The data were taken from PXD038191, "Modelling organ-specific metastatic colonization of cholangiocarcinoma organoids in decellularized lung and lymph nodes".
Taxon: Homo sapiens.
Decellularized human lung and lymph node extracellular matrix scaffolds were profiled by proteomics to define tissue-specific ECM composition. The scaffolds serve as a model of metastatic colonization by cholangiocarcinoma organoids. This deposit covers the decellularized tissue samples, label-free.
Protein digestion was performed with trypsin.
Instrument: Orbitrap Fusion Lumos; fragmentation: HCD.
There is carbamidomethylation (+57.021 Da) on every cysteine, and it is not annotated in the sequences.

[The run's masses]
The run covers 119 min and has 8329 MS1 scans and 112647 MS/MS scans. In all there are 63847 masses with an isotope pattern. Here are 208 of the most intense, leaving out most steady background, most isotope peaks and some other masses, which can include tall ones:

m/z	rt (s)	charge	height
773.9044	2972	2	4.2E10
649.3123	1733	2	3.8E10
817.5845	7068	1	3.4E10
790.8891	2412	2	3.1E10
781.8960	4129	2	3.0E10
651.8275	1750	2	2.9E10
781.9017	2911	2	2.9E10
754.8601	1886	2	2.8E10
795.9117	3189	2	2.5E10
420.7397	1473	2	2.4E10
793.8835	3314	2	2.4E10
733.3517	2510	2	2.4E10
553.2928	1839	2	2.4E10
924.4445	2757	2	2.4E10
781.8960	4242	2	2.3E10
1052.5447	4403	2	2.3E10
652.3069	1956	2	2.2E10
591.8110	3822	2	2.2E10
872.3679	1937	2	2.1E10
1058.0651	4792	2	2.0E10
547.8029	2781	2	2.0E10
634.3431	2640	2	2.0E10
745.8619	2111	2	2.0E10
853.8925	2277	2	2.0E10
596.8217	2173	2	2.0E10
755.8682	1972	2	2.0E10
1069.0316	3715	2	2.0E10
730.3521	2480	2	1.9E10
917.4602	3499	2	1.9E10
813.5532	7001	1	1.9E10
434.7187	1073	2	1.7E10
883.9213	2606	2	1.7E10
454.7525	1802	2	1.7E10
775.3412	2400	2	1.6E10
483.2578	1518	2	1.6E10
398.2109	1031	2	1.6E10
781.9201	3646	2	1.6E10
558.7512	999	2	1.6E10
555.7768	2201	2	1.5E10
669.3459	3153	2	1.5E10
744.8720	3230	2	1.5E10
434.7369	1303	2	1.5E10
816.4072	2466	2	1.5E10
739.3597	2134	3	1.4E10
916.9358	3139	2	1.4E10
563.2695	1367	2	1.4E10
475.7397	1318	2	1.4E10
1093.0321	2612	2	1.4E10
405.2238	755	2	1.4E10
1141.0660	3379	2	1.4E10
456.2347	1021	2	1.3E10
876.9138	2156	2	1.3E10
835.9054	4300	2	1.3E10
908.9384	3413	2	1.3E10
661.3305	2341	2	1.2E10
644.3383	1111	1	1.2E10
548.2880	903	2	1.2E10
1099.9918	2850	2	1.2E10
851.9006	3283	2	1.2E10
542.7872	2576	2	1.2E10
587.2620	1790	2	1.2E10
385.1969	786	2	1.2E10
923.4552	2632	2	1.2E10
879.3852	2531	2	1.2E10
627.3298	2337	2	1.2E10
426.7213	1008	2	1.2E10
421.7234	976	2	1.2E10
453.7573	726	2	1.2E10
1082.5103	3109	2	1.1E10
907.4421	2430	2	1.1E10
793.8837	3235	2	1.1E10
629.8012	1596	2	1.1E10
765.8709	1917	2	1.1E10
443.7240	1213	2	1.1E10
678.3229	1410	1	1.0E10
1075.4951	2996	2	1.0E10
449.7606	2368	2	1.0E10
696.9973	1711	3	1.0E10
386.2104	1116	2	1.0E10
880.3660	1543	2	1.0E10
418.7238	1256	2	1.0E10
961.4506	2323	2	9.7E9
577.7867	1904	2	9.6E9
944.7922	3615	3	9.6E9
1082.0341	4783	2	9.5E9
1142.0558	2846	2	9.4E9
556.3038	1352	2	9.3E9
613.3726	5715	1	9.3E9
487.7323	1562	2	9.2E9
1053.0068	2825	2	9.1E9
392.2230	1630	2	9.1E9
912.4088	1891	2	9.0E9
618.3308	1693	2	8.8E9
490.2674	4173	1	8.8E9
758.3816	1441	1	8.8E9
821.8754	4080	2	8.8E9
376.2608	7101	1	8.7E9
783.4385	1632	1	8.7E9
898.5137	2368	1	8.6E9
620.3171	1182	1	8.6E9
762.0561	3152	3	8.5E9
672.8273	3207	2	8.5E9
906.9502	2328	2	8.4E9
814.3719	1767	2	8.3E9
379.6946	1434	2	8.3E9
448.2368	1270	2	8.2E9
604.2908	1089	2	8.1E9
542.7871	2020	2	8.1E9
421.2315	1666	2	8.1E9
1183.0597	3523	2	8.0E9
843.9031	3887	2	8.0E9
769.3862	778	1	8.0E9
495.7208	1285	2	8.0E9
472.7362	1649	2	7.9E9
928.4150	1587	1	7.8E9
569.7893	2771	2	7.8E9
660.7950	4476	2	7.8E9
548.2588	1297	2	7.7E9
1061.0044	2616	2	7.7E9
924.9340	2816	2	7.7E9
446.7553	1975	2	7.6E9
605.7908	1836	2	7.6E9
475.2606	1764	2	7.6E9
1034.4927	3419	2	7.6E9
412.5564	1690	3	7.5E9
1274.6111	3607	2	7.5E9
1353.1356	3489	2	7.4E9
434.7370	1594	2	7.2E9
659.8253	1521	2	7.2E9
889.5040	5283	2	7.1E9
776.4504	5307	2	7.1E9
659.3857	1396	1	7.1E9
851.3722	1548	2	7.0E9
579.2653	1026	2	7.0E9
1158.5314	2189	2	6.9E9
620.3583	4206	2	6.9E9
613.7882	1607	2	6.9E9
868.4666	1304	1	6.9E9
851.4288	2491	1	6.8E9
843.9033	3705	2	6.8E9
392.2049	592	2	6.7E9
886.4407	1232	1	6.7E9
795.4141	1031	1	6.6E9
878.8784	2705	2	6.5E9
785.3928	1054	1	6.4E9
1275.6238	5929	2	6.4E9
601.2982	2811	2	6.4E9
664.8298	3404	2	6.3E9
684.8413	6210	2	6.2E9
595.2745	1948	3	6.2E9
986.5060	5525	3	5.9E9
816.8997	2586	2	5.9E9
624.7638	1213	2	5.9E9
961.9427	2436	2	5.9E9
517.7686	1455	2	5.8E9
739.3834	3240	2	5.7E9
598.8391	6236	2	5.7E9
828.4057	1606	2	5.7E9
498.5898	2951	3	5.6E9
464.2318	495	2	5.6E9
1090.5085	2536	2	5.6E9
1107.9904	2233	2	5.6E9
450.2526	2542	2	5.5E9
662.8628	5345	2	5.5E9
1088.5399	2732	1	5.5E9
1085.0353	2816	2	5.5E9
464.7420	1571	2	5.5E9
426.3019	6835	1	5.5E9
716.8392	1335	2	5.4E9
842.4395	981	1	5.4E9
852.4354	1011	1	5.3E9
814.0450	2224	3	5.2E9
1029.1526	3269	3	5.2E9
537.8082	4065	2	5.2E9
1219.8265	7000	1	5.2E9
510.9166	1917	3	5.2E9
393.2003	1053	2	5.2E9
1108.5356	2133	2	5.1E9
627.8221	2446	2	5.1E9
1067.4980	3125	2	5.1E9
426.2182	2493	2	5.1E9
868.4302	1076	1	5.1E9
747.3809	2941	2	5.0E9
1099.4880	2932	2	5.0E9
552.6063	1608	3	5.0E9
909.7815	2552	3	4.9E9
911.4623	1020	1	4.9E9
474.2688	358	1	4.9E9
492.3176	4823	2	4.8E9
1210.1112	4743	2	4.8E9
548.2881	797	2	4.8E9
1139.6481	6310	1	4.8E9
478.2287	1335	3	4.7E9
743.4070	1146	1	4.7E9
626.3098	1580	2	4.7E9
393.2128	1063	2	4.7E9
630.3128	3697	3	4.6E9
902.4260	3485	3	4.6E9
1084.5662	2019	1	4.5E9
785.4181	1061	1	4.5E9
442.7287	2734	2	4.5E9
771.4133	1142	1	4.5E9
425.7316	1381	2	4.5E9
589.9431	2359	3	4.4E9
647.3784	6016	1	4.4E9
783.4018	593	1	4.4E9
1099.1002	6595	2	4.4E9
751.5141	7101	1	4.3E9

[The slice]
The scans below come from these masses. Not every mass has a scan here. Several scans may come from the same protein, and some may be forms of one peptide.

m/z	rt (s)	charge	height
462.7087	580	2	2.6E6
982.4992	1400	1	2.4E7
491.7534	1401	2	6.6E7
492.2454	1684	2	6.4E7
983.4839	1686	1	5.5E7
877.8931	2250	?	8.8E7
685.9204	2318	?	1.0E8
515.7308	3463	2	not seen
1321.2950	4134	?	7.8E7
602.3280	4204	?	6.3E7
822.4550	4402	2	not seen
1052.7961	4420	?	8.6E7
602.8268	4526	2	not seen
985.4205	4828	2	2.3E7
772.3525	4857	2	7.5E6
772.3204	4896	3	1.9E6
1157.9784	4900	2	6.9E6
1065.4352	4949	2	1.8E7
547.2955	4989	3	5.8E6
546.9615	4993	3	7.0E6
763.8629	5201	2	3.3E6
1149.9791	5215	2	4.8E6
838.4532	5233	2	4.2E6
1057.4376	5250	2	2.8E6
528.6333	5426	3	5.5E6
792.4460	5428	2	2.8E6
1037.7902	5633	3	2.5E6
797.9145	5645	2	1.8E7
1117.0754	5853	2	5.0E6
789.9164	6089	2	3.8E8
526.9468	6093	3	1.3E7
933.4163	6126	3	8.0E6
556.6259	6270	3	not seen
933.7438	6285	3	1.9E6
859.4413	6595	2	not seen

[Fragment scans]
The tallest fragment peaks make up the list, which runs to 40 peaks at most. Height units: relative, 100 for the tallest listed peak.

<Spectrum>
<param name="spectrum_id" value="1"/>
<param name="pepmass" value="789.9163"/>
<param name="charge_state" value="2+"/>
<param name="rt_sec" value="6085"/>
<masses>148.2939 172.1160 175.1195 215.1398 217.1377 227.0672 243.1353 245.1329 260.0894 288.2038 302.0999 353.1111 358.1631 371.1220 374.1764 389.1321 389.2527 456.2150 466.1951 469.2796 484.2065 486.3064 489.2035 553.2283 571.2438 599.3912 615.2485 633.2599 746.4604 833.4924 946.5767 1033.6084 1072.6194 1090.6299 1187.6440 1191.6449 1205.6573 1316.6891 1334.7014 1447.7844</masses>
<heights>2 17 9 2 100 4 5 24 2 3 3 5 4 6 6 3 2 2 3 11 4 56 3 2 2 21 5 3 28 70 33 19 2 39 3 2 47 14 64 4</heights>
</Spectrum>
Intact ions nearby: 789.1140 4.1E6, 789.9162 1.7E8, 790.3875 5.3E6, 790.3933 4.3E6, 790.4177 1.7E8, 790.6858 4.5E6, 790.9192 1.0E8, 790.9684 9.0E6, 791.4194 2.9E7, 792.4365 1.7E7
Labelled peaks: y_1 at 175.1195, y_2 at 288.2038, y_3 at 389.2527, y_4 at 486.3064, y_5 at 599.3912, y_6 at 746.4604, y_7 at 833.4924, y_8 at 946.5767, y_9 at 1033.6084, y_10 at 1090.6299, y_11 at 1205.6573, y_12 at 1334.7014, y_13 at 1447.7844, b_2 at 245.1329, b_3 at 374.1764, b_4 at 489.2035, b_6 at 633.2599, y_4-NH3 at 469.2796, y_10-H2O at 1072.6194, y_11-H2O at 1187.6440, y_12-H2O at 1316.6891, b_6-H2O at 615.2485, a_2 at 217.1377, internal TL at 215.1398, internal IE at 243.1353, internal N(deam)GS at 260.0894, internal EN(deam)G at 302.0999, internal IEN(deam) at 358.1631, internal EN(deam)GS at 389.1321
Plausible peptides:
#1 MIEN(deam)GSLSFLPTLR	99%
Source protein: Biglycan (BGN, P21810)

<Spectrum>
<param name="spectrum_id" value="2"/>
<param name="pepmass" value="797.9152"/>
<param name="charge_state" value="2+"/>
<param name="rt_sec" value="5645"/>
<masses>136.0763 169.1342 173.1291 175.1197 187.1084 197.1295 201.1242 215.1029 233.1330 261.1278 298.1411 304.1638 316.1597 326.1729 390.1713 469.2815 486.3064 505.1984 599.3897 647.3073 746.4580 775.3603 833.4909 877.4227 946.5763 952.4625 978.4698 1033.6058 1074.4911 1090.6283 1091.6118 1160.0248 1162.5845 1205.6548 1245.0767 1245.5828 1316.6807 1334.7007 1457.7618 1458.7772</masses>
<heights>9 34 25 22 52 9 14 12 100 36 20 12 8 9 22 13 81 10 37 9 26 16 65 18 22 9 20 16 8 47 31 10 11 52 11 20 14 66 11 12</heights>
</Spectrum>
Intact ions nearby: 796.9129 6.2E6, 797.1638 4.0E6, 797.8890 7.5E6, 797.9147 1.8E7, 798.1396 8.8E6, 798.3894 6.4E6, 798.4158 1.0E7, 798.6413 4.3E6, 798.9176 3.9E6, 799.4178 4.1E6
Relative to scan 1, the neutral mass is about 16.00 Da heavier. Shared peaks include that scan's y_5, y_6, y_7, y_8, y_9, y_10, y_11 and y_12. Shifted by that mass: that scan's b_2 to 261.1278, b_3 to 390.1713, b_4 to 505.1984.
Labelled peaks: y_1 at 175.1197, y_4 at 486.3064, y_5 at 599.3897, y_6 at 746.4580, y_7 at 833.4909, y_8 at 946.5763, y_9 at 1033.6058, y_10 at 1090.6283, y_11 at 1205.6548, y_12 at 1334.7007, b_2 at 261.1278, b_3 at 390.1713, b_4 at 505.1984, y_4-NH3 at 469.2815, y_12-H2O at 1316.6807, b_2-CH4SO at 197.1295, b_3-CH4SO at 326.1729, a_2 at 233.1330, internal SL-CO at 173.1291, internal SL at 201.1242
Plausible peptides:
#1 M(ox)IEN(deam)GSLSFLPTLR	99%
Source protein: Biglycan (BGN, P21810)

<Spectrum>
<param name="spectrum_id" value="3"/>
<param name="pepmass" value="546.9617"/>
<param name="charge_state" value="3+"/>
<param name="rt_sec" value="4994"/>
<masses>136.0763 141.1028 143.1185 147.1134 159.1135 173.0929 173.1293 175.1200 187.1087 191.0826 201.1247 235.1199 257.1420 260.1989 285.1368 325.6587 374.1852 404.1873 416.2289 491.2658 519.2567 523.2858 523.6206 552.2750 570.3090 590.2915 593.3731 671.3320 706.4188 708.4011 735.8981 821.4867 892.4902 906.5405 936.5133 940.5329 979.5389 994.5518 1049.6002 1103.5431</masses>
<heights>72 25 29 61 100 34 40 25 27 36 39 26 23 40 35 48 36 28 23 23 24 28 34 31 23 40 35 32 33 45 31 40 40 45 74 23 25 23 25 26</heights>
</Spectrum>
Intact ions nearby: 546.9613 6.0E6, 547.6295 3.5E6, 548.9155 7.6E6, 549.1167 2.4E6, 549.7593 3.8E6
Labelled peaks: y_1 at 147.1134, y_2 at 260.1989, y_5 at 593.3731, y_6 at 708.4011, y_7 at 821.4867, y_8 at 936.5133, y_9 at 1049.6002, y_12++ at 735.8981, y_13+++ at 523.2858, b_5 at 590.2915, b_10 at 1103.5431, b_10++ at 552.2750, a_2 at 141.1028, Y immonium at 136.0763, y_13+++ M+1 at 523.6206
Plausible peptides:
#1 APHFHIDLDGYLLK	99%
Source protein: BMP-binding endothelial regulator protein (BMPER, Q8N8U9)

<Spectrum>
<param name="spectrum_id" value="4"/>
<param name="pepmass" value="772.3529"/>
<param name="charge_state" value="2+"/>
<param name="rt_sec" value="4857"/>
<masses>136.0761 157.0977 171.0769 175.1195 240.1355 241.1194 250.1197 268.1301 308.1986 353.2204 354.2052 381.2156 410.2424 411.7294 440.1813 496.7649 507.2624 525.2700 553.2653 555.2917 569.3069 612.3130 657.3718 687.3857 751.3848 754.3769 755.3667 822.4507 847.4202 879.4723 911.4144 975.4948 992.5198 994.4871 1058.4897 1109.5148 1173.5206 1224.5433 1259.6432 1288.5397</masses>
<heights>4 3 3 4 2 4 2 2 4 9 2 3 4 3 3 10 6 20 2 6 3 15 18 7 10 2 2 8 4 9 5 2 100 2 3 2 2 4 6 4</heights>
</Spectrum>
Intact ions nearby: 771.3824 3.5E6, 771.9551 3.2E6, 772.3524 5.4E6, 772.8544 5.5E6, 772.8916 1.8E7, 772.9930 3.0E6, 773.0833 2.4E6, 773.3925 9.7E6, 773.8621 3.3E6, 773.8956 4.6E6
Labelled peaks: y_7 at 751.3848, y_8 at 911.4144, y_9 at 1058.4897, y_10 at 1173.5206, y_11 at 1288.5397, b_2 at 157.0977, y_7-CH4SO at 687.3857, y_8-CH4SO at 847.4202, y_9-CH4SO at 994.4871, y_10-CH4SO at 1109.5148, y_11-CH4SO at 1224.5433
Plausible peptides:
#1 VGVN(deam)DFCPM(ox)GFGVK	65%
#2 VGVN(deam)DFCP(ox)MGFGVK	25%
The site of the modification is ambiguous.
Source protein: Biglycan (BGN, P21810)

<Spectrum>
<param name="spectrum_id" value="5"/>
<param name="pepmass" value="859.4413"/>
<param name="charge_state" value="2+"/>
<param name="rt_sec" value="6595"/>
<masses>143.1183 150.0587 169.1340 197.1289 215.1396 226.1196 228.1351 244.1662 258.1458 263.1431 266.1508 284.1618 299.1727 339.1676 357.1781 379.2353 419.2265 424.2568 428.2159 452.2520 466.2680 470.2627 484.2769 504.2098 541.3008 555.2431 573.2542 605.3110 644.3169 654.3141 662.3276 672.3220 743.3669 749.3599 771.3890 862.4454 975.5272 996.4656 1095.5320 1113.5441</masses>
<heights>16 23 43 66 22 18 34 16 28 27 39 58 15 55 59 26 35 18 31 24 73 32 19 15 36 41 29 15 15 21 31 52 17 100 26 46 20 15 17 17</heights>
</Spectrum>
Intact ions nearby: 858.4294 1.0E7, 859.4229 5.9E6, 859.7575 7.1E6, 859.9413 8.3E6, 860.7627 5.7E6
Labelled peaks: y_1 at 150.0587, y_2 at 263.1431, b_3 at 357.1781, b_4 at 470.2627, b_5 at 541.3008, b_11 at 1113.5441, b_3-H2O at 339.1676, b_4-H2O at 452.2520, b_10-H2O at 996.4656, b_11-H2O at 1095.5320, a_2 at 215.1396, internal SGL at 258.1458, internal NLA at 299.1727, internal PDSSSV at 573.2542
Plausible peptides:
#1 EINLAPDSSSVVVSGLM	90%
Source protein: Fibronectin (FN1, P02751)

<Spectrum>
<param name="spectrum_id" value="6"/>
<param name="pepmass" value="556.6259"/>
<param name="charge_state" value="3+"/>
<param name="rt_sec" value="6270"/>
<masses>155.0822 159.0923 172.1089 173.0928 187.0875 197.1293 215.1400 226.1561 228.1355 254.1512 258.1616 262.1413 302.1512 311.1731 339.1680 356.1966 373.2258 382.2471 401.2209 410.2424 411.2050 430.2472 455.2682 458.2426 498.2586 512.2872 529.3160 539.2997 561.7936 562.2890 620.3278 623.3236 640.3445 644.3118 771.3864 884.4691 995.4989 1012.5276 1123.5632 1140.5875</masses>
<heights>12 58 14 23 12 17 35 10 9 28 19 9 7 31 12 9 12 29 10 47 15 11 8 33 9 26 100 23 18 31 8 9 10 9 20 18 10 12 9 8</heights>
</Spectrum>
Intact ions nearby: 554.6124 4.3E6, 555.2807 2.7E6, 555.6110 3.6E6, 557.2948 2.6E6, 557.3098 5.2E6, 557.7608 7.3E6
Labelled peaks: y_2 at 262.1413, y_4 at 512.2872, y_5 at 640.3445, y_6 at 771.3864, y_7 at 884.4691, y_8 at 1012.5276, y_9 at 1140.5875, y_10++ at 620.3278, y_5-NH3 at 623.3236, y_8-NH3 at 995.4989, y_8-NH3++ at 498.2586, y_9-NH3 at 1123.5632, y_9-H2O++ at 561.7936, y_9-NH3++ at 562.2890, b_3-H2O at 411.2050, a_2 at 215.1400, a_3 at 401.2209, internal VQQ at 356.1966, W immonium at 159.0923
Plausible peptides:
#1 ELWVQQLMQHLDK	99%
Source protein: C-C motif chemokine 21 (CCL21, O00585)

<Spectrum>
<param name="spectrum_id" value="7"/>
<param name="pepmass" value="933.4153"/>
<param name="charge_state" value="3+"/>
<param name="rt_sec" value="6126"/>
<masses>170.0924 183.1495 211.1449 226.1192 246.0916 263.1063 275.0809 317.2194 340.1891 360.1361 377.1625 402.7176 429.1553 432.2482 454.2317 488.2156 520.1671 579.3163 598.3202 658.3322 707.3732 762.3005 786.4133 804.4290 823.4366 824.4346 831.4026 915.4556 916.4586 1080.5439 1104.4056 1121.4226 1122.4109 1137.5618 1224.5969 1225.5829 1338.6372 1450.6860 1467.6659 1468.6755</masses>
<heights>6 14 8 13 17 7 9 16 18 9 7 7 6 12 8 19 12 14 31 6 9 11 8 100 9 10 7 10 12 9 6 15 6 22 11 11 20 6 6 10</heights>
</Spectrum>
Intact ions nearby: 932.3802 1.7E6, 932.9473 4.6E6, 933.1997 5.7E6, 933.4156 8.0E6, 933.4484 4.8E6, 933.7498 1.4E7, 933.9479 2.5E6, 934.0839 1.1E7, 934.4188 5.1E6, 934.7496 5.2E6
Labelled peaks: y_3 at 317.2194, y_4 at 432.2482, y_5 at 579.3163, y_7 at 707.3732, y_8 at 804.4290, y_8++ at 402.7176, y_10 at 1080.5439, y_11 at 1137.5618, y_12 at 1224.5969, y_13 at 1338.6372, b_2 at 246.0916, b_3 at 360.1361, b_4 at 520.1671, b_6 at 762.3005, b_10 at 1121.4226, y_8-H2O at 786.4133, y_9-H2O at 915.4556, b_10-NH3 at 1104.4056, internal PL-CO at 183.1495, internal PL at 211.1449, internal PGA at 226.1192, internal FD at 263.1063, internal NC at 275.0809, internal PLE at 340.1891, internal NPLE at 454.2317, internal PGAFD at 488.2156
Plausible peptides:
#1 NMNCIEMGGNPLENSGFEPGAFDGLK	99%
Source protein: Biglycan (BGN, P21810)

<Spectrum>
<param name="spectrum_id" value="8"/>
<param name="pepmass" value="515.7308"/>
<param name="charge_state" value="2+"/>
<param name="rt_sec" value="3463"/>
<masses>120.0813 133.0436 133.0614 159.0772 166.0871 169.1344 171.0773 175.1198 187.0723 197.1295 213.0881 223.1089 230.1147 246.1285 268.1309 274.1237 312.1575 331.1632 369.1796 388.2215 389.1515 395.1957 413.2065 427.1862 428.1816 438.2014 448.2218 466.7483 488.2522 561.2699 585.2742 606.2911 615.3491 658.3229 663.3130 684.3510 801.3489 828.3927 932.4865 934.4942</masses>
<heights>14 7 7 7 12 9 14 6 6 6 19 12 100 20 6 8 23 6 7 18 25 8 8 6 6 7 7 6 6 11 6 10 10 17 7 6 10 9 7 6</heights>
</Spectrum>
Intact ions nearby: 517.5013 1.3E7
Labelled peaks: y_1 at 133.0614, y_2 at 230.1147, y_3 at 331.1632, b_2 at 274.1237, b_3 at 389.1515, b_5 at 585.2742, b_7 at 801.3489, y_2-NH3 at 213.0881, y_4-H2O at 428.1816, a_1 at 133.0436, a_2 at 246.1285, internal PV-CO at 169.1344, internal PV at 197.1295, internal DPV at 312.1575, internal PVDT at 413.2065, internal DPVD at 427.1862
Plausible peptides:
#1 CLDPVDTPN	99%
Source protein: Antileukoproteinase (SLPI, P03973)

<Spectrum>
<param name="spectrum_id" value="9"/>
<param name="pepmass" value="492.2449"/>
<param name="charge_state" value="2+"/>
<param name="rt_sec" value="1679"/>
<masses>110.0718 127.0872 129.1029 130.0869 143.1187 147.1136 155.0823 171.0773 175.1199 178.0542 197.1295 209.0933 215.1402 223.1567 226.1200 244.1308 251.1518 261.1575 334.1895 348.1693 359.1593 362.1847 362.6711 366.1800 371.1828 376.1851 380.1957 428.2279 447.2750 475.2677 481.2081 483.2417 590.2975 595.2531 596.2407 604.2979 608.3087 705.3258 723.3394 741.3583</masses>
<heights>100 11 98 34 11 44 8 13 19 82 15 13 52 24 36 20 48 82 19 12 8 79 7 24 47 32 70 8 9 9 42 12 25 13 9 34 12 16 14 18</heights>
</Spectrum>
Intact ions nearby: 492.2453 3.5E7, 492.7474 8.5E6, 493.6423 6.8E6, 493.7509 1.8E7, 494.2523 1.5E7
Labelled peaks: y_1 at 147.1136, y_2 at 261.1575, y_3 at 376.1851, y_5 at 604.2979, y_6 at 741.3583, y_6++ at 371.1828, b_3 at 380.1957, b_5 at 608.3087, b_6 at 723.3394, y_1-H2O at 129.1029, y_1-NH3 at 130.0869, y_2-NH3 at 244.1308, y_3-NH3 at 359.1593, y_6-NH3++ at 362.6711, b_3-H2O at 362.1847, b_4-H2O at 475.2677, b_5-H2O at 590.2975, b_6-H2O at 705.3258, a_2 at 215.1402, precursor-H2O++ at 483.2417, internal LH-CO at 223.1567, internal LH at 251.1518, internal HLD at 366.1800, internal HLDN(deam) at 481.2081, H immonium at 110.0718
Plausible peptides:
#1 ELHLDN(deam)NK	99%
Source protein: Biglycan (BGN, P21810) (or a close relative)

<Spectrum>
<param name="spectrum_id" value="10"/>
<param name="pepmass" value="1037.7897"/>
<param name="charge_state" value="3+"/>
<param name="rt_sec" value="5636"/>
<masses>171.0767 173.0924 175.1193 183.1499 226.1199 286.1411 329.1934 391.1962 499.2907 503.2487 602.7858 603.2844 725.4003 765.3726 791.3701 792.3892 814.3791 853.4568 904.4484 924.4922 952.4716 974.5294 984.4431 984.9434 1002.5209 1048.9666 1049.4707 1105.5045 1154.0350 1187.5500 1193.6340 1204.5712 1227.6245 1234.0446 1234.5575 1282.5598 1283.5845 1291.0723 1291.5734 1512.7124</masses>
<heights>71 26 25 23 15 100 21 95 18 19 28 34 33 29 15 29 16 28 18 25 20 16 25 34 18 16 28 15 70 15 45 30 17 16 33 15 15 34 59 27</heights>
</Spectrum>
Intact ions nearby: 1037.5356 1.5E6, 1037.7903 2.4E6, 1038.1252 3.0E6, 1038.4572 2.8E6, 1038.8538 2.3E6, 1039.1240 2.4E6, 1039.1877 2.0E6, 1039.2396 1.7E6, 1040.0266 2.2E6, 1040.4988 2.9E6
Labelled peaks: y_3 at 391.1962, y_6 at 791.3701, y_9 at 1105.5045, y_10 at 1204.5712, y_10++ at 602.7858, y_13++ at 765.3726, y_16++ at 984.4431, y_17++ at 1048.9666, y_19++ at 1154.0350, y_20++ at 1234.0446, y_21++ at 1291.0723, y_10-NH3 at 1187.5500, y_13-NH3 at 1512.7124, y_21-NH3++ at 1282.5598, y_10++ M+1 at 603.2844, y_16++ M+1 at 984.9434, y_17++ M+1 at 1049.4707, y_21++ M+1 at 1291.5734
Plausible peptides:
#1 TN(deam)TNVNCPIECFMPLDVQADREDSRE	35%
#2 TNTNVN(deam)CPIECFMPLDVQADREDSRE	30%
#3 TNTN(deam)VNCPIECFMPLDVQADREDSRE	20%
The site of the modification is ambiguous.
Source protein: Fibronectin (FN1, P02751)

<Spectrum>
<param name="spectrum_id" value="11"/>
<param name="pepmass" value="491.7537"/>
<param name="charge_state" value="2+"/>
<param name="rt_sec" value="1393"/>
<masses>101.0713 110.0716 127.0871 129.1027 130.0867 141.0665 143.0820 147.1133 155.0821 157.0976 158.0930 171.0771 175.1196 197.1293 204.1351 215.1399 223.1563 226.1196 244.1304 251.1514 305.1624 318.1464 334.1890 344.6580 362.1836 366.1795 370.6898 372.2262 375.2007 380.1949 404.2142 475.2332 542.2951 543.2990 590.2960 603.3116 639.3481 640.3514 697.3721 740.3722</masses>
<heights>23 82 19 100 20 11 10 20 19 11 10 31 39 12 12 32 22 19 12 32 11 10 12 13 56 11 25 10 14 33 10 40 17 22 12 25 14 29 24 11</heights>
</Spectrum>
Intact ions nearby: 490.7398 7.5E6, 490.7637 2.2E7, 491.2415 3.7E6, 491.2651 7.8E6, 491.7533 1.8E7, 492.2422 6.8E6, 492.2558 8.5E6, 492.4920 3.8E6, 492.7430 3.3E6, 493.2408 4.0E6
Relative to scan 9, this peptide measures about 0.98 Da lighter. Shared peaks include scan 9's b_3 and y_1. Shifted by that mass, divided by the ion's charge: scan 9's y_3 to 375.2007, y_5 to 603.3116, y_6 to 740.3722, y_6++ to 370.6898.
Labelled peaks: y_1 at 147.1133, y_3 at 375.2007, y_5 at 603.3116, y_6 at 740.3722, y_6++ at 370.6898, b_3 at 380.1949, y_1-H2O at 129.1027, y_1-NH3 at 130.0867, y_2-NH3 at 244.1304, b_3-H2O at 362.1836, b_5-H2O at 590.2960, a_2 at 215.1399, internal HLD at 366.1795, H immonium at 110.0716
Plausible peptides:
#1 ELHLDNNK	95%
Source protein: Biglycan (BGN, P21810) (or a close relative)

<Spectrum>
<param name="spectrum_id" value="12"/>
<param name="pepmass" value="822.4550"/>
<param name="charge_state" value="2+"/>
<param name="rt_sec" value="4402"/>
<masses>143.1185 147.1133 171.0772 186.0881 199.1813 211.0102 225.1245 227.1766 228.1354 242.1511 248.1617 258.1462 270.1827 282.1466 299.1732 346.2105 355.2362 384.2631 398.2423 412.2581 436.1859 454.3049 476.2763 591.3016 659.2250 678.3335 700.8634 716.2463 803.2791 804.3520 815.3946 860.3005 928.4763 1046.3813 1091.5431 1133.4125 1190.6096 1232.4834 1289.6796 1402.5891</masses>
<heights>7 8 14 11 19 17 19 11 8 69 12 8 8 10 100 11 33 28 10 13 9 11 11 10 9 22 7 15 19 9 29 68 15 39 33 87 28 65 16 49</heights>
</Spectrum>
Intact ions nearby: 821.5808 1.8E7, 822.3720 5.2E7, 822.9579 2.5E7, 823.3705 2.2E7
Labelled peaks: y_1 at 147.1133, y_2 at 248.1617, y_4 at 476.2763, y_5 at 591.3016, y_6 at 678.3335, y_7 at 815.3946, y_8 at 928.4763, y_9 at 1091.5431, y_10 at 1190.6096, y_11 at 1289.6796, b_2 at 227.1766, b_3 at 355.2362, b_4 at 454.3049, y_12-NH3++ at 700.8634, a_2 at 199.1813
Plausible peptides:
#1 LLQVVYLHSN(deam)N(deam)ITK	99%
Source protein: Biglycan (BGN, P21810)

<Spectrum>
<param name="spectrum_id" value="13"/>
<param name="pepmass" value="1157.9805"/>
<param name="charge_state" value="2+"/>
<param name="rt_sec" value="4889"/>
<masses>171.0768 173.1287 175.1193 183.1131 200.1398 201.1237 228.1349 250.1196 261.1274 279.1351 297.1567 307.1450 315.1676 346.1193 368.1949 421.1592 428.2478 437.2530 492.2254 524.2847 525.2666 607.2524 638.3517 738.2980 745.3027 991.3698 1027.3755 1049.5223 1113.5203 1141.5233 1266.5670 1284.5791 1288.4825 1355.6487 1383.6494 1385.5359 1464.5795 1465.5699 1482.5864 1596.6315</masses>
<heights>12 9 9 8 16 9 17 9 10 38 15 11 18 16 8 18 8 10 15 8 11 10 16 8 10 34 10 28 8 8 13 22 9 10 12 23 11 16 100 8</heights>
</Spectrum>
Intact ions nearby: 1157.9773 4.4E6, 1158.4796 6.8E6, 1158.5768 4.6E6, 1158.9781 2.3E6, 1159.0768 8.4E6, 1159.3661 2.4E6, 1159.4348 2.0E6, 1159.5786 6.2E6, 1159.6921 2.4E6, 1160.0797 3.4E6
Labelled peaks: y_2 at 307.1450, y_4 at 492.2254, y_5 at 607.2524, y_6 at 738.2980, y_8 at 1027.3755, y_10 at 1288.4825, y_11 at 1385.5359, y_12 at 1482.5864, y_13 at 1596.6315, b_3 at 346.1193, b_10 at 1141.5233, y_12-H2O at 1464.5795, y_12-NH3 at 1465.5699, a_10 at 1113.5203, internal CLM(ox) at 421.1592, internal PPNFCE at 745.3027
Plausible peptides:
#1 GQCLM(ox)LNPPNFCEMDGQCK	99%
Source protein: Antileukoproteinase (SLPI, P03973)

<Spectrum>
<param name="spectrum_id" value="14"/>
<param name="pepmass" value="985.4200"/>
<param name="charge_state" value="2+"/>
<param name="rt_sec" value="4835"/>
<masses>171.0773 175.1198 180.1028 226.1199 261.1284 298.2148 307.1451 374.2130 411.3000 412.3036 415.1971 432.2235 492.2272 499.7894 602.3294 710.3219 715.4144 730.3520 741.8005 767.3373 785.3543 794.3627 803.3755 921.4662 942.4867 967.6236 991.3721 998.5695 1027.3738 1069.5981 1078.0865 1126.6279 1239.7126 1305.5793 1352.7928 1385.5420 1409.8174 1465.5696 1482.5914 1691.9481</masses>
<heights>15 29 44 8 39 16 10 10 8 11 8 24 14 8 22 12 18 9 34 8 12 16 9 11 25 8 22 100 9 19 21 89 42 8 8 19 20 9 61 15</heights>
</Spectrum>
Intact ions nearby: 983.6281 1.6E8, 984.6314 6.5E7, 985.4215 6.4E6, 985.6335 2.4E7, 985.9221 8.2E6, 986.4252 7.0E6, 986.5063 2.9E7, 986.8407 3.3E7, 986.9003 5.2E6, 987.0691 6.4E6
Compared with scan 13, the neutral mass is about 345.12 Da lighter. Shared peaks include that scan's y_2, y_4, y_8, y_11 and y_12.
Labelled peaks: y_2 at 307.1451, y_4 at 492.2272, y_8 at 1027.3738, y_11 at 1385.5420, y_12 at 1482.5914, y_12++ at 741.8005, b_2 at 261.1284, b_3 at 374.2130, y_12-NH3 at 1465.5696
Plausible peptides:
#1 LM(ox)LNPPNFCEMDGQCK	90%
Source protein: Antileukoproteinase (SLPI, P03973)

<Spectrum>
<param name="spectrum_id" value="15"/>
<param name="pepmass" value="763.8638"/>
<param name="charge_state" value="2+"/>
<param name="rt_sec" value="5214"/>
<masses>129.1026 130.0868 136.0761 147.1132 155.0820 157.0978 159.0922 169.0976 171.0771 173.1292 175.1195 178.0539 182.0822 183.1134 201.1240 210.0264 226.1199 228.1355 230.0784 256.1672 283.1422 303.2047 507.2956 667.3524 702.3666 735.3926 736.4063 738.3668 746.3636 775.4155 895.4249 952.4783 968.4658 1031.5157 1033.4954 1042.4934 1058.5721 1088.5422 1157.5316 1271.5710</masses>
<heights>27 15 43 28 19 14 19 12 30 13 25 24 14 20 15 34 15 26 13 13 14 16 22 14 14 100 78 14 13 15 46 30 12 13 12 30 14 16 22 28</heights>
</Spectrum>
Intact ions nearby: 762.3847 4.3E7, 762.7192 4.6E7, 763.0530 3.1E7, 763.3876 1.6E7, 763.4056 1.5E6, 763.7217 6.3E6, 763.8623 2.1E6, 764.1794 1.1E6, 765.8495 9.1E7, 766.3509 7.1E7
Labelled peaks: y_1 at 147.1132, y_3 at 303.2047, y_5 at 507.2956, y_7 at 735.3926, y_8 at 895.4249, y_9 at 1042.4934, y_10 at 1157.5316, y_11 at 1271.5710, b_2 at 157.0978, b_3 at 256.1672, y_1-NH3 at 130.0868, a_2 at 129.1026
Plausible peptides:
#1 VGVNDFCPMGFGVK	99%
Source protein: Biglycan (BGN, P21810)

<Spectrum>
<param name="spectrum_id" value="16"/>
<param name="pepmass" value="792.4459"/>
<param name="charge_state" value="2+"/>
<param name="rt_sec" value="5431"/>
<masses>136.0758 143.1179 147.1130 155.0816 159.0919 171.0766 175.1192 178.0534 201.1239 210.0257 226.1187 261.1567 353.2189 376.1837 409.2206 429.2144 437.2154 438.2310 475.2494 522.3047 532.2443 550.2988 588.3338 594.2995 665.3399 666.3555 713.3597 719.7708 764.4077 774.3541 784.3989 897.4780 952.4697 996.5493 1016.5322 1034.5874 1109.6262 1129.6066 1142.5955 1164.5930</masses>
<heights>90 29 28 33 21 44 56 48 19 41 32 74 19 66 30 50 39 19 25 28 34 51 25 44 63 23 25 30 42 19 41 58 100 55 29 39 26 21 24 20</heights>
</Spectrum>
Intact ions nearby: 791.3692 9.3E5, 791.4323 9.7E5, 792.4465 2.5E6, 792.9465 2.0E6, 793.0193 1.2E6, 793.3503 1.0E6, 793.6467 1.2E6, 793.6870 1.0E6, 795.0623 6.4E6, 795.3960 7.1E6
Labelled peaks: y_1 at 147.1130, y_2 at 261.1567, y_3 at 376.1837, y_4 at 475.2494, y_5 at 588.3338, y_9 at 1034.5874, b_4 at 437.2154, b_5 at 550.2988, b_6 at 713.3597, b_7 at 784.3989, b_8 at 897.4780, b_9 at 996.5493, b_10 at 1109.6262, a_2 at 143.1179, a_4 at 409.2206, a_5 at 522.3047, Y immonium at 136.0758
Plausible peptides:
#1 GLQ(deam)HLYALVLVN(deam)NK	75%
#2 GLQ(deam)HLYALVLVNN(deam)K	20%
The site of the modification is ambiguous.
Source protein: Biglycan (BGN, P21810)

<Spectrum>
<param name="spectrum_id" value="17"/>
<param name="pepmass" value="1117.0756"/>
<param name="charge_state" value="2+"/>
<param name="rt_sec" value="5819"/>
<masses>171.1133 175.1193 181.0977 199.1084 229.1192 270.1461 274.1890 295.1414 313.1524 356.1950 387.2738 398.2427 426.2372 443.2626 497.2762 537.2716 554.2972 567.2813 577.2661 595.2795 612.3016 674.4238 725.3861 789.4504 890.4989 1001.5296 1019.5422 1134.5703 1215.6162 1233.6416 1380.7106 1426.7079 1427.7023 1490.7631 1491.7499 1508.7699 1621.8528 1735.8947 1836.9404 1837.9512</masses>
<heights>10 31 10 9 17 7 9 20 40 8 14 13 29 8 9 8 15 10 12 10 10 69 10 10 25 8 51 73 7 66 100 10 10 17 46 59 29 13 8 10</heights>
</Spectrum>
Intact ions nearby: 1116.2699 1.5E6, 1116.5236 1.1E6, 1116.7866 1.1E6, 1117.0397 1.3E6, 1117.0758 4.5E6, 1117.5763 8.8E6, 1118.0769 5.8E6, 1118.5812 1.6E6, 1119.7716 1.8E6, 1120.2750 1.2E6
Labelled peaks: y_1 at 175.1193, y_2 at 274.1890, y_3 at 387.2738, y_6 at 674.4238, y_7 at 789.4504, y_8 at 890.4989, y_9 at 1019.5422, y_10 at 1134.5703, y_11 at 1233.6416, y_12 at 1380.7106, y_13 at 1508.7699, y_14 at 1621.8528, y_15 at 1735.8947, y_16 at 1836.9404, b_2 at 229.1192, b_6 at 612.3016, b_7 at 725.3861, y_9-H2O at 1001.5296, y_13-H2O at 1490.7631, y_13-NH3 at 1491.7499, b_6-NH3 at 595.2795, internal PT-CO at 171.1133, internal PT-H2O at 181.0977, internal PT at 199.1084, internal APT at 270.1461, internal PTN-H2O at 295.1414, internal PTN at 313.1524, internal NLQ at 356.1950, internal PTNL at 426.2372, internal PTNLQ at 554.2972, y_16 M+1 at 1837.9512
Plausible peptides:
#1 LDAPTNLQFVN(deam)ETDSTVLVR	99%
Source protein: Fibronectin (FN1, P02751)

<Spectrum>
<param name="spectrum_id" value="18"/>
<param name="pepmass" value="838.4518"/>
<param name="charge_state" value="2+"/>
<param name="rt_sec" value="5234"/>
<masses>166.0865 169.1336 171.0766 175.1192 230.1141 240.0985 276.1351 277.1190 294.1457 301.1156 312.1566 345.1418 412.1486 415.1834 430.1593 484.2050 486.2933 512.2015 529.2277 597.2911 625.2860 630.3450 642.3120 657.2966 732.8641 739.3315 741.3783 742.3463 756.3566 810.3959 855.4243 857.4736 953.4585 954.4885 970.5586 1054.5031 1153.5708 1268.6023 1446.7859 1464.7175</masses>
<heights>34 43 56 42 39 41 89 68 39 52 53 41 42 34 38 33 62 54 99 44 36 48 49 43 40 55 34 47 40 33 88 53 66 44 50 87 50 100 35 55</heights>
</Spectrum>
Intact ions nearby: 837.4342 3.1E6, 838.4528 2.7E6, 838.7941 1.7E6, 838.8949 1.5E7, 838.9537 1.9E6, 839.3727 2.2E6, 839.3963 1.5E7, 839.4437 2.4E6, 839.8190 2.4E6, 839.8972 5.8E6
Labelled peaks: y_4 at 486.2933, y_6 at 630.3450, y_8 at 857.4736, y_9 at 970.5586, y_13 at 1446.7859, b_2 at 230.1141, b_3 at 345.1418, y_7-NH3 at 741.3783
Plausible peptides:
#1 TQN(deam)FTLLVQGSPELK	80%
Source protein: Basal cell adhesion molecule (BCAM, P50895), if the peptide is right

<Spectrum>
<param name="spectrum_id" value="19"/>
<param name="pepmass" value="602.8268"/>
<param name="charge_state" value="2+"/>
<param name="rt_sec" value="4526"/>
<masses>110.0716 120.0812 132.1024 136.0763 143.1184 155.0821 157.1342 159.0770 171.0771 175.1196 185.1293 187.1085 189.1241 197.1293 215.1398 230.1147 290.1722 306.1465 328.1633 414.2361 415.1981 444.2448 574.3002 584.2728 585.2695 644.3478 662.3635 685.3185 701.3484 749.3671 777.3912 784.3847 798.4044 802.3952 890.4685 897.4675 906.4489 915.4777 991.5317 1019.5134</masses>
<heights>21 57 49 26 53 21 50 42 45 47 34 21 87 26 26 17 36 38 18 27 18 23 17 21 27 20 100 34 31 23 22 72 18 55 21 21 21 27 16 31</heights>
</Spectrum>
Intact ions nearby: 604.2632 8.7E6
Labelled peaks: y_1 at 132.1024, y_2 at 189.1241, y_3 at 290.1722, b_2 at 197.1293, b_8 at 701.3484, b_9 at 802.3952, b_10 at 915.4777, b_9-H2O at 784.3847, b_10-H2O at 897.4675
Plausible peptides:
#1 VPGTSTSATLTGL	99%
Source protein: Fibronectin (FN1, P02751)

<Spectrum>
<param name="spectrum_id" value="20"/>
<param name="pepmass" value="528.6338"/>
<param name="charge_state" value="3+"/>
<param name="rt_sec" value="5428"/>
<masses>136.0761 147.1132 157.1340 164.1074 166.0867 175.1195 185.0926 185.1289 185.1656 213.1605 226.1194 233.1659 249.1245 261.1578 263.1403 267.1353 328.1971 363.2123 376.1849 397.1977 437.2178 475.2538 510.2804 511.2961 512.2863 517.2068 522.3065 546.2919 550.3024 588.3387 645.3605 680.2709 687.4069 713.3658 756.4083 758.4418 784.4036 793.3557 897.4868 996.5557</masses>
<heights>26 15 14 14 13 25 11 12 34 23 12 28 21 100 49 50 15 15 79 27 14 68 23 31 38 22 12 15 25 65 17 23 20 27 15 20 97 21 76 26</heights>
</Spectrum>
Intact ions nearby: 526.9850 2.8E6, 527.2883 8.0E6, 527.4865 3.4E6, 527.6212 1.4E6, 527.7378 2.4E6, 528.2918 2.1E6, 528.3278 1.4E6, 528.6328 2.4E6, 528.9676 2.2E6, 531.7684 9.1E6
Labelled peaks: y_1 at 147.1132, y_2 at 261.1578, y_3 at 376.1849, y_4 at 475.2538, y_5 at 588.3387, y_6 at 687.4069, b_4 at 437.2178, b_5 at 550.3024, b_6 at 713.3658, b_7 at 784.4036, b_8 at 897.4868, b_9 at 996.5557, a_5 at 522.3065, a_7 at 756.4083, internal AL-CO at 157.1340, internal AL at 185.1289, internal LV-CO at 185.1656, internal LV at 213.1605, Y immonium at 136.0761
Plausible peptides:
#1 GLQ(deam)HLYALVLVN(deam)NK	90%
Source protein: Biglycan (BGN, P21810)

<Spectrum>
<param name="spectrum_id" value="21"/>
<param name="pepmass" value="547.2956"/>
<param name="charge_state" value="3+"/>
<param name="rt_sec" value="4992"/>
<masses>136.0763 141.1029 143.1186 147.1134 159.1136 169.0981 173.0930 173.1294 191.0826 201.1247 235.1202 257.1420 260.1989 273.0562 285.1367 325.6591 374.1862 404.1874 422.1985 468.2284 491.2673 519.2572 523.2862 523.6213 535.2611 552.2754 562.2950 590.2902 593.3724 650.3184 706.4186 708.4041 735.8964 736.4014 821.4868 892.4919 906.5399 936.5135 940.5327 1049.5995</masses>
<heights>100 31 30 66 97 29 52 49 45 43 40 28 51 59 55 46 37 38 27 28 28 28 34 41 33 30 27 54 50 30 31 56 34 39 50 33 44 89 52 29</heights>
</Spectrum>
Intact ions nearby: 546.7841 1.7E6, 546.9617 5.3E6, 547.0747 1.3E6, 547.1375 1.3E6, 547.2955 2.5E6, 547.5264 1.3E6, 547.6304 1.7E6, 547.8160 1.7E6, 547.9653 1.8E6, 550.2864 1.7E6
Labelled peaks: y_1 at 147.1134, y_2 at 260.1989, y_5 at 593.3724, y_6 at 708.4041, y_7 at 821.4868, y_8 at 936.5135, y_9 at 1049.5995, y_12++ at 735.8964, y_13+++ at 523.2862, b_2 at 169.0981, b_5 at 590.2902, b_10++ at 552.2754, a_2 at 141.1029, a_5 at 562.2950, internal HFH at 422.1985, Y immonium at 136.0763, y_13+++ M+1 at 523.6213, y_12++ M+1 at 736.4014
Plausible peptides:
#1 APHFHIDLDGYLLK via the M+1 peak	99%
Source protein: BMP-binding endothelial regulator protein (BMPER, Q8N8U9)

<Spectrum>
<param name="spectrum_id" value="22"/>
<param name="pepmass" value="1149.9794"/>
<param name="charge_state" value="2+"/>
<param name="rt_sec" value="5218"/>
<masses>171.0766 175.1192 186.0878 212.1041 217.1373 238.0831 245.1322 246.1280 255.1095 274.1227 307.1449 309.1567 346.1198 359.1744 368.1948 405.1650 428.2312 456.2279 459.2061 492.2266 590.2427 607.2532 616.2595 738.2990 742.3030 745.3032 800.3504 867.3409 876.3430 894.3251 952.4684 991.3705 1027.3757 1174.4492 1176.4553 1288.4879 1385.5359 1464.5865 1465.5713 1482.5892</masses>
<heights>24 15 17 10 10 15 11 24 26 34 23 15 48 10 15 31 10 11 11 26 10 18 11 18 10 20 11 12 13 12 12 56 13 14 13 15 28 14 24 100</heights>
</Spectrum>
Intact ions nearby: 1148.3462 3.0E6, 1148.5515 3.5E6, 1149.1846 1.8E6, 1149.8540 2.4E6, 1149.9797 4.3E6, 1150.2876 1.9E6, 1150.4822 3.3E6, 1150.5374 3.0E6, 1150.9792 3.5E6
Against scan 13, this peptide measures about 16.00 Da lighter. Shared peaks include scan 13's y_2, y_4, y_5, y_6, y_8, y_10, y_11 and y_12.
Labelled peaks: y_2 at 307.1449, y_4 at 492.2266, y_5 at 607.2532, y_6 at 738.2990, y_7 at 867.3409, y_8 at 1027.3757, y_9 at 1174.4492, y_10 at 1288.4879, y_11 at 1385.5359, y_12 at 1482.5892, b_2 at 186.0878, b_3 at 346.1198, b_4 at 459.2061, b_5 at 590.2427, y_12-H2O at 1464.5865, y_12-NH3 at 1465.5713, b_7-NH3 at 800.3504, internal NP at 212.1041, internal LM-CO at 217.1373, internal LM at 245.1322, internal CL-CO at 246.1280, internal CL at 274.1227, internal NPP at 309.1567, internal MLN at 359.1744, internal CLM at 405.1650, internal MLNP at 456.2279, internal PPNFC at 616.2595, internal PPNFCE at 745.3032
Plausible peptides:
#1 GQCLMLNPPNFCEMDGQCK	99%
Source protein: Antileukoproteinase (SLPI, P03973)

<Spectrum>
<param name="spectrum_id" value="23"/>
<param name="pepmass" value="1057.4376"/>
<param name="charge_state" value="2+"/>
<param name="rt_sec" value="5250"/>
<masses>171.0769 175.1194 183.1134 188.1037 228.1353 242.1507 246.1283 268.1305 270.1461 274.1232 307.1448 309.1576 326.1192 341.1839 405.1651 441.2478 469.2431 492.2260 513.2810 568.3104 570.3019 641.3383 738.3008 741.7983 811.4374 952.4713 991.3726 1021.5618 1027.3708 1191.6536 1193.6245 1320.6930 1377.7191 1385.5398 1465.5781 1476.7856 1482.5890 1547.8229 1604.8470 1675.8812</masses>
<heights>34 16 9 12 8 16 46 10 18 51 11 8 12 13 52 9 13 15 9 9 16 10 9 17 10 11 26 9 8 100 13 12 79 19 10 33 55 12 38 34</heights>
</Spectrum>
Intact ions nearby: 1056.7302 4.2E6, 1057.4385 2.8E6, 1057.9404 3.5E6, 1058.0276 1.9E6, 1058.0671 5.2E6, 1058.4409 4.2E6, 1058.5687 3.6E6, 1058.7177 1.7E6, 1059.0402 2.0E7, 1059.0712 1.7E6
Relative to scan 22, the neutral mass is about 185.08 Da lighter. The peaks in common include that scan's y_2, y_4, y_6, y_8, y_11 and y_12. Moved by the same mass: scan 22's b_4 to 274.1232 (b_2 here), b_5 to 405.1651 (b_3 here).
Labelled peaks: y_2 at 307.1448, y_4 at 492.2260, y_6 at 738.3008, y_8 at 1027.3708, y_11 at 1385.5398, y_12 at 1482.5890, y_12++ at 741.7983, b_2 at 274.1232, b_3 at 405.1651, a_2 at 246.1283, internal NPP at 309.1576
Plausible peptides:
#1 CLMLNPPNFCEMDGQCK	99%
Source protein: Antileukoproteinase (SLPI, P03973)

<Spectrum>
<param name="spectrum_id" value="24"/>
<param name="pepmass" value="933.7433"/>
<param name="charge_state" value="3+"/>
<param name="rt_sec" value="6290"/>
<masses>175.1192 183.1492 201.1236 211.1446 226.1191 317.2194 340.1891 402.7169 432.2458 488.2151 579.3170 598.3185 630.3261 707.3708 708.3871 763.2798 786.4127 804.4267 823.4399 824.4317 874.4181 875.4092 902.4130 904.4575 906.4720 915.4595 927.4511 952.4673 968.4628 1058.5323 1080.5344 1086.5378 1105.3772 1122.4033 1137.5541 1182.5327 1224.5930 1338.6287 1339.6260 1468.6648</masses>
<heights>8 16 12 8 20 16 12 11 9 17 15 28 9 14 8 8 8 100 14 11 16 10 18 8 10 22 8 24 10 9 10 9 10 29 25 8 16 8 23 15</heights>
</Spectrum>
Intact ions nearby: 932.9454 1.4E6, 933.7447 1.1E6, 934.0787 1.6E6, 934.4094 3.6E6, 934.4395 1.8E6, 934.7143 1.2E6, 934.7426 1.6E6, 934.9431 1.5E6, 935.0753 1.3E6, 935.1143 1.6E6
Against scan 7, this peptide measures about 0.98 Da heavier. Recurring here: scan 7's y_5, y_7, y_8, y_8++, y_10, y_11, y_12 and y_13. Moved by the same mass: scan 7's b_6 to 763.2798, b_10 to 1122.4033.
Labelled peaks: y_3 at 317.2194, y_4 at 432.2458, y_5 at 579.3170, y_7 at 707.3708, y_8 at 804.4267, y_8++ at 402.7169, y_10 at 1080.5344, y_11 at 1137.5541, y_12 at 1224.5930, y_13 at 1338.6287, b_6 at 763.2798, b_10 at 1122.4033, y_8-H2O at 786.4127, y_9-H2O at 915.4595, b_10-NH3 at 1105.3772, internal PL-CO at 183.1492, internal PL at 211.1446, internal PGA at 226.1191, internal PLE at 340.1891, internal PGAFD at 488.2151
Plausible peptides:
#1 N(deam)MNCIEMGGNPLENSGFEPGAFDGLK	50%
#2 NMN(deam)CIEMGGNPLENSGFEPGAFDGLK	35%
The site of the modification is ambiguous.
Source protein: Biglycan (BGN, P21810)

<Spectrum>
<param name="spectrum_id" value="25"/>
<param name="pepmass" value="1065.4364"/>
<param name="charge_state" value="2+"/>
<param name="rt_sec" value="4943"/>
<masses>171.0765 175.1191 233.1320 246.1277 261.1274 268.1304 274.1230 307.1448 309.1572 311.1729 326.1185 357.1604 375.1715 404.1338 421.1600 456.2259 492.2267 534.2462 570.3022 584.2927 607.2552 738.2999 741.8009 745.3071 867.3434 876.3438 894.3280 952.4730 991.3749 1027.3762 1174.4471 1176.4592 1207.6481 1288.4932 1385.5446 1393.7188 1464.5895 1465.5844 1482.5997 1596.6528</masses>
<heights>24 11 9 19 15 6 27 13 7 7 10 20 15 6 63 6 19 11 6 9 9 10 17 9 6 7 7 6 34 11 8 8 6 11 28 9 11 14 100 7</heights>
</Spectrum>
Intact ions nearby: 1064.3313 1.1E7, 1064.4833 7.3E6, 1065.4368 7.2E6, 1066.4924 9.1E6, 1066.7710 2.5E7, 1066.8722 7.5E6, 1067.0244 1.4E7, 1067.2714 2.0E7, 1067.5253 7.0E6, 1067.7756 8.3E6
Compared with scan 23, the neutral mass is about 16.00 Da heavier. Recurring here: that scan's b_2, y_2, y_4, y_6, y_8, y_11, y_12 and y_12++. Shifted by that mass: scan 23's b_3 to 421.1600.
Labelled peaks: y_2 at 307.1448, y_4 at 492.2267, y_5 at 607.2552, y_6 at 738.2999, y_7 at 867.3434, y_8 at 1027.3762, y_9 at 1174.4471, y_10 at 1288.4932, y_11 at 1385.5446, y_12 at 1482.5997, y_12++ at 741.8009, y_13 at 1596.6528, b_2 at 274.1230, b_3 at 421.1600, b_4 at 534.2462, y_12-H2O at 1464.5895, y_12-NH3 at 1465.5844, b_3-CH4SO at 357.1604, b_5-CH4SO at 584.2927, a_2 at 246.1277, internal LM(ox) at 261.1274, internal NPP at 309.1572, internal M(ox)LN at 375.1715, internal PPNF at 456.2259, internal PPNFCE at 745.3071
Plausible peptides:
#1 CLM(ox)LNPPNFCEMDGQCK	99%
Source protein: Antileukoproteinase (SLPI, P03973)

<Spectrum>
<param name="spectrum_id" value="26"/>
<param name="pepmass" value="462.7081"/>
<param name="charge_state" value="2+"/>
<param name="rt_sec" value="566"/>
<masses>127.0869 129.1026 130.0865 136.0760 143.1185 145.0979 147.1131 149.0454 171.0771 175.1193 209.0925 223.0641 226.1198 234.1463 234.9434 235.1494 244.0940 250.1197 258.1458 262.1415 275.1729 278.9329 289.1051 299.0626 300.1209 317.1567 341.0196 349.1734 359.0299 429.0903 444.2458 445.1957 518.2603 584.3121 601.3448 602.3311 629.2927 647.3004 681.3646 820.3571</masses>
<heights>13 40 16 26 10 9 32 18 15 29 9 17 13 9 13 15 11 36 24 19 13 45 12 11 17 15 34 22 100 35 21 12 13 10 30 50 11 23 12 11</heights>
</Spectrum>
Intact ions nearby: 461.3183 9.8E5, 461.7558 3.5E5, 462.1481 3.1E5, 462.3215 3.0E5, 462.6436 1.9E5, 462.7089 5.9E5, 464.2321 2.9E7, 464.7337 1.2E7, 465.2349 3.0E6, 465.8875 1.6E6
Labelled peaks: y_1 at 147.1131, y_2 at 275.1729, y_4 at 518.2603, y_5 at 647.3004, y_1-H2O at 129.1026, y_1-NH3 at 130.0865, y_2-NH3 at 258.1458, y_5-H2O at 629.2927, a_2 at 250.1197, Y immonium at 136.0760
Plausible peptides:
#1 NYEQDQK	95%
Source protein: Fibronectin (FN1, P02751)

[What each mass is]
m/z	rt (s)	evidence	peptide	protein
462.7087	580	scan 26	NYEQDQK	FN1
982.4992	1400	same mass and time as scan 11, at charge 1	ELHLDNNK	BGN (or a close relative)
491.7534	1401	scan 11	ELHLDNNK	BGN (or a close relative)
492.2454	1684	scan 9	ELHLDN(deam)NK	BGN (or a close relative)
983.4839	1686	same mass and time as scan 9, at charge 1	ELHLDN(deam)NK	BGN (or a close relative)
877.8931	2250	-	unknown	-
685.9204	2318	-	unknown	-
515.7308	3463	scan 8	CLDPVDTPN	SLPI
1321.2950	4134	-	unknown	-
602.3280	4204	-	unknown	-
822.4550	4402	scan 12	LLQVVYLHSN(deam)N(deam)ITK	BGN
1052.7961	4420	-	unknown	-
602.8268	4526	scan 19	VPGTSTSATLTGL	FN1
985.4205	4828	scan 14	LM(ox)LNPPNFCEMDGQCK	SLPI
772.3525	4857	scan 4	VGVN(deam)DFCPM(ox)GFGVK (site uncertain)	BGN
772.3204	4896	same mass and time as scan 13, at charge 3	GQCLM(ox)LNPPNFCEMDGQCK	SLPI
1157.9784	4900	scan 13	GQCLM(ox)LNPPNFCEMDGQCK	SLPI
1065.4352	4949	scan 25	CLM(ox)LNPPNFCEMDGQCK	SLPI
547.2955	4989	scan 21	APHFHIDLDGYLLK via the M+1 peak	BMPER
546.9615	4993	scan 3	APHFHIDLDGYLLK	BMPER
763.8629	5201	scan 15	VGVNDFCPMGFGVK	BGN
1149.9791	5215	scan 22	GQCLMLNPPNFCEMDGQCK	SLPI
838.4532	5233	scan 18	TQN(deam)FTLLVQGSPELK (uncertain)	BCAM, if the peptide is right
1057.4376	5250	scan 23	CLMLNPPNFCEMDGQCK	SLPI
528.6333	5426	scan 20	GLQ(deam)HLYALVLVN(deam)NK	BGN
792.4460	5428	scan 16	GLQ(deam)HLYALVLVN(deam)NK (site uncertain)	BGN
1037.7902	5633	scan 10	TN(deam)TNVNCPIECFMPLDVQADREDSRE (site uncertain)	FN1
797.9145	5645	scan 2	M(ox)IEN(deam)GSLSFLPTLR	BGN
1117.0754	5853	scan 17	LDAPTNLQFVN(deam)ETDSTVLVR	FN1
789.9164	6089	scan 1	MIEN(deam)GSLSFLPTLR	BGN
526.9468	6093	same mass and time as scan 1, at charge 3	MIEN(deam)GSLSFLPTLR	BGN
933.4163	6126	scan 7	NMNCIEMGGNPLENSGFEPGAFDGLK	BGN
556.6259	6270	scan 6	ELWVQQLMQHLDK	CCL21
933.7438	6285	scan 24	N(deam)MNCIEMGGNPLENSGFEPGAFDGLK (site uncertain)	BGN
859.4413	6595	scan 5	EINLAPDSSSVVVSGLM	FN1

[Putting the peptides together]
- Scans 1, 2, 4, 7, 9, 11, 12, 15, 16, 20 and 24: 6 peptides of Biglycan (BGN, P21810). These scans cover residues 112-125, 184-209, 267-288 and 301-328 of its 368 residues. 1 of the peptides could also come from a close relative.
- Scans 5, 10, 17, 19 and 26: 5 peptides of Fibronectin (FN1, P02751). These scans cover residues 391-397, 997-1016, 1858-1874, 2241-2253 and 2452-2477 of its 2477 residues.
- Scans 8, 13, 14, 22, 23 and 25: 4 peptides of Antileukoproteinase (SLPI, P03973). These scans cover residues 72-80 and 94-112 of its 132 residues.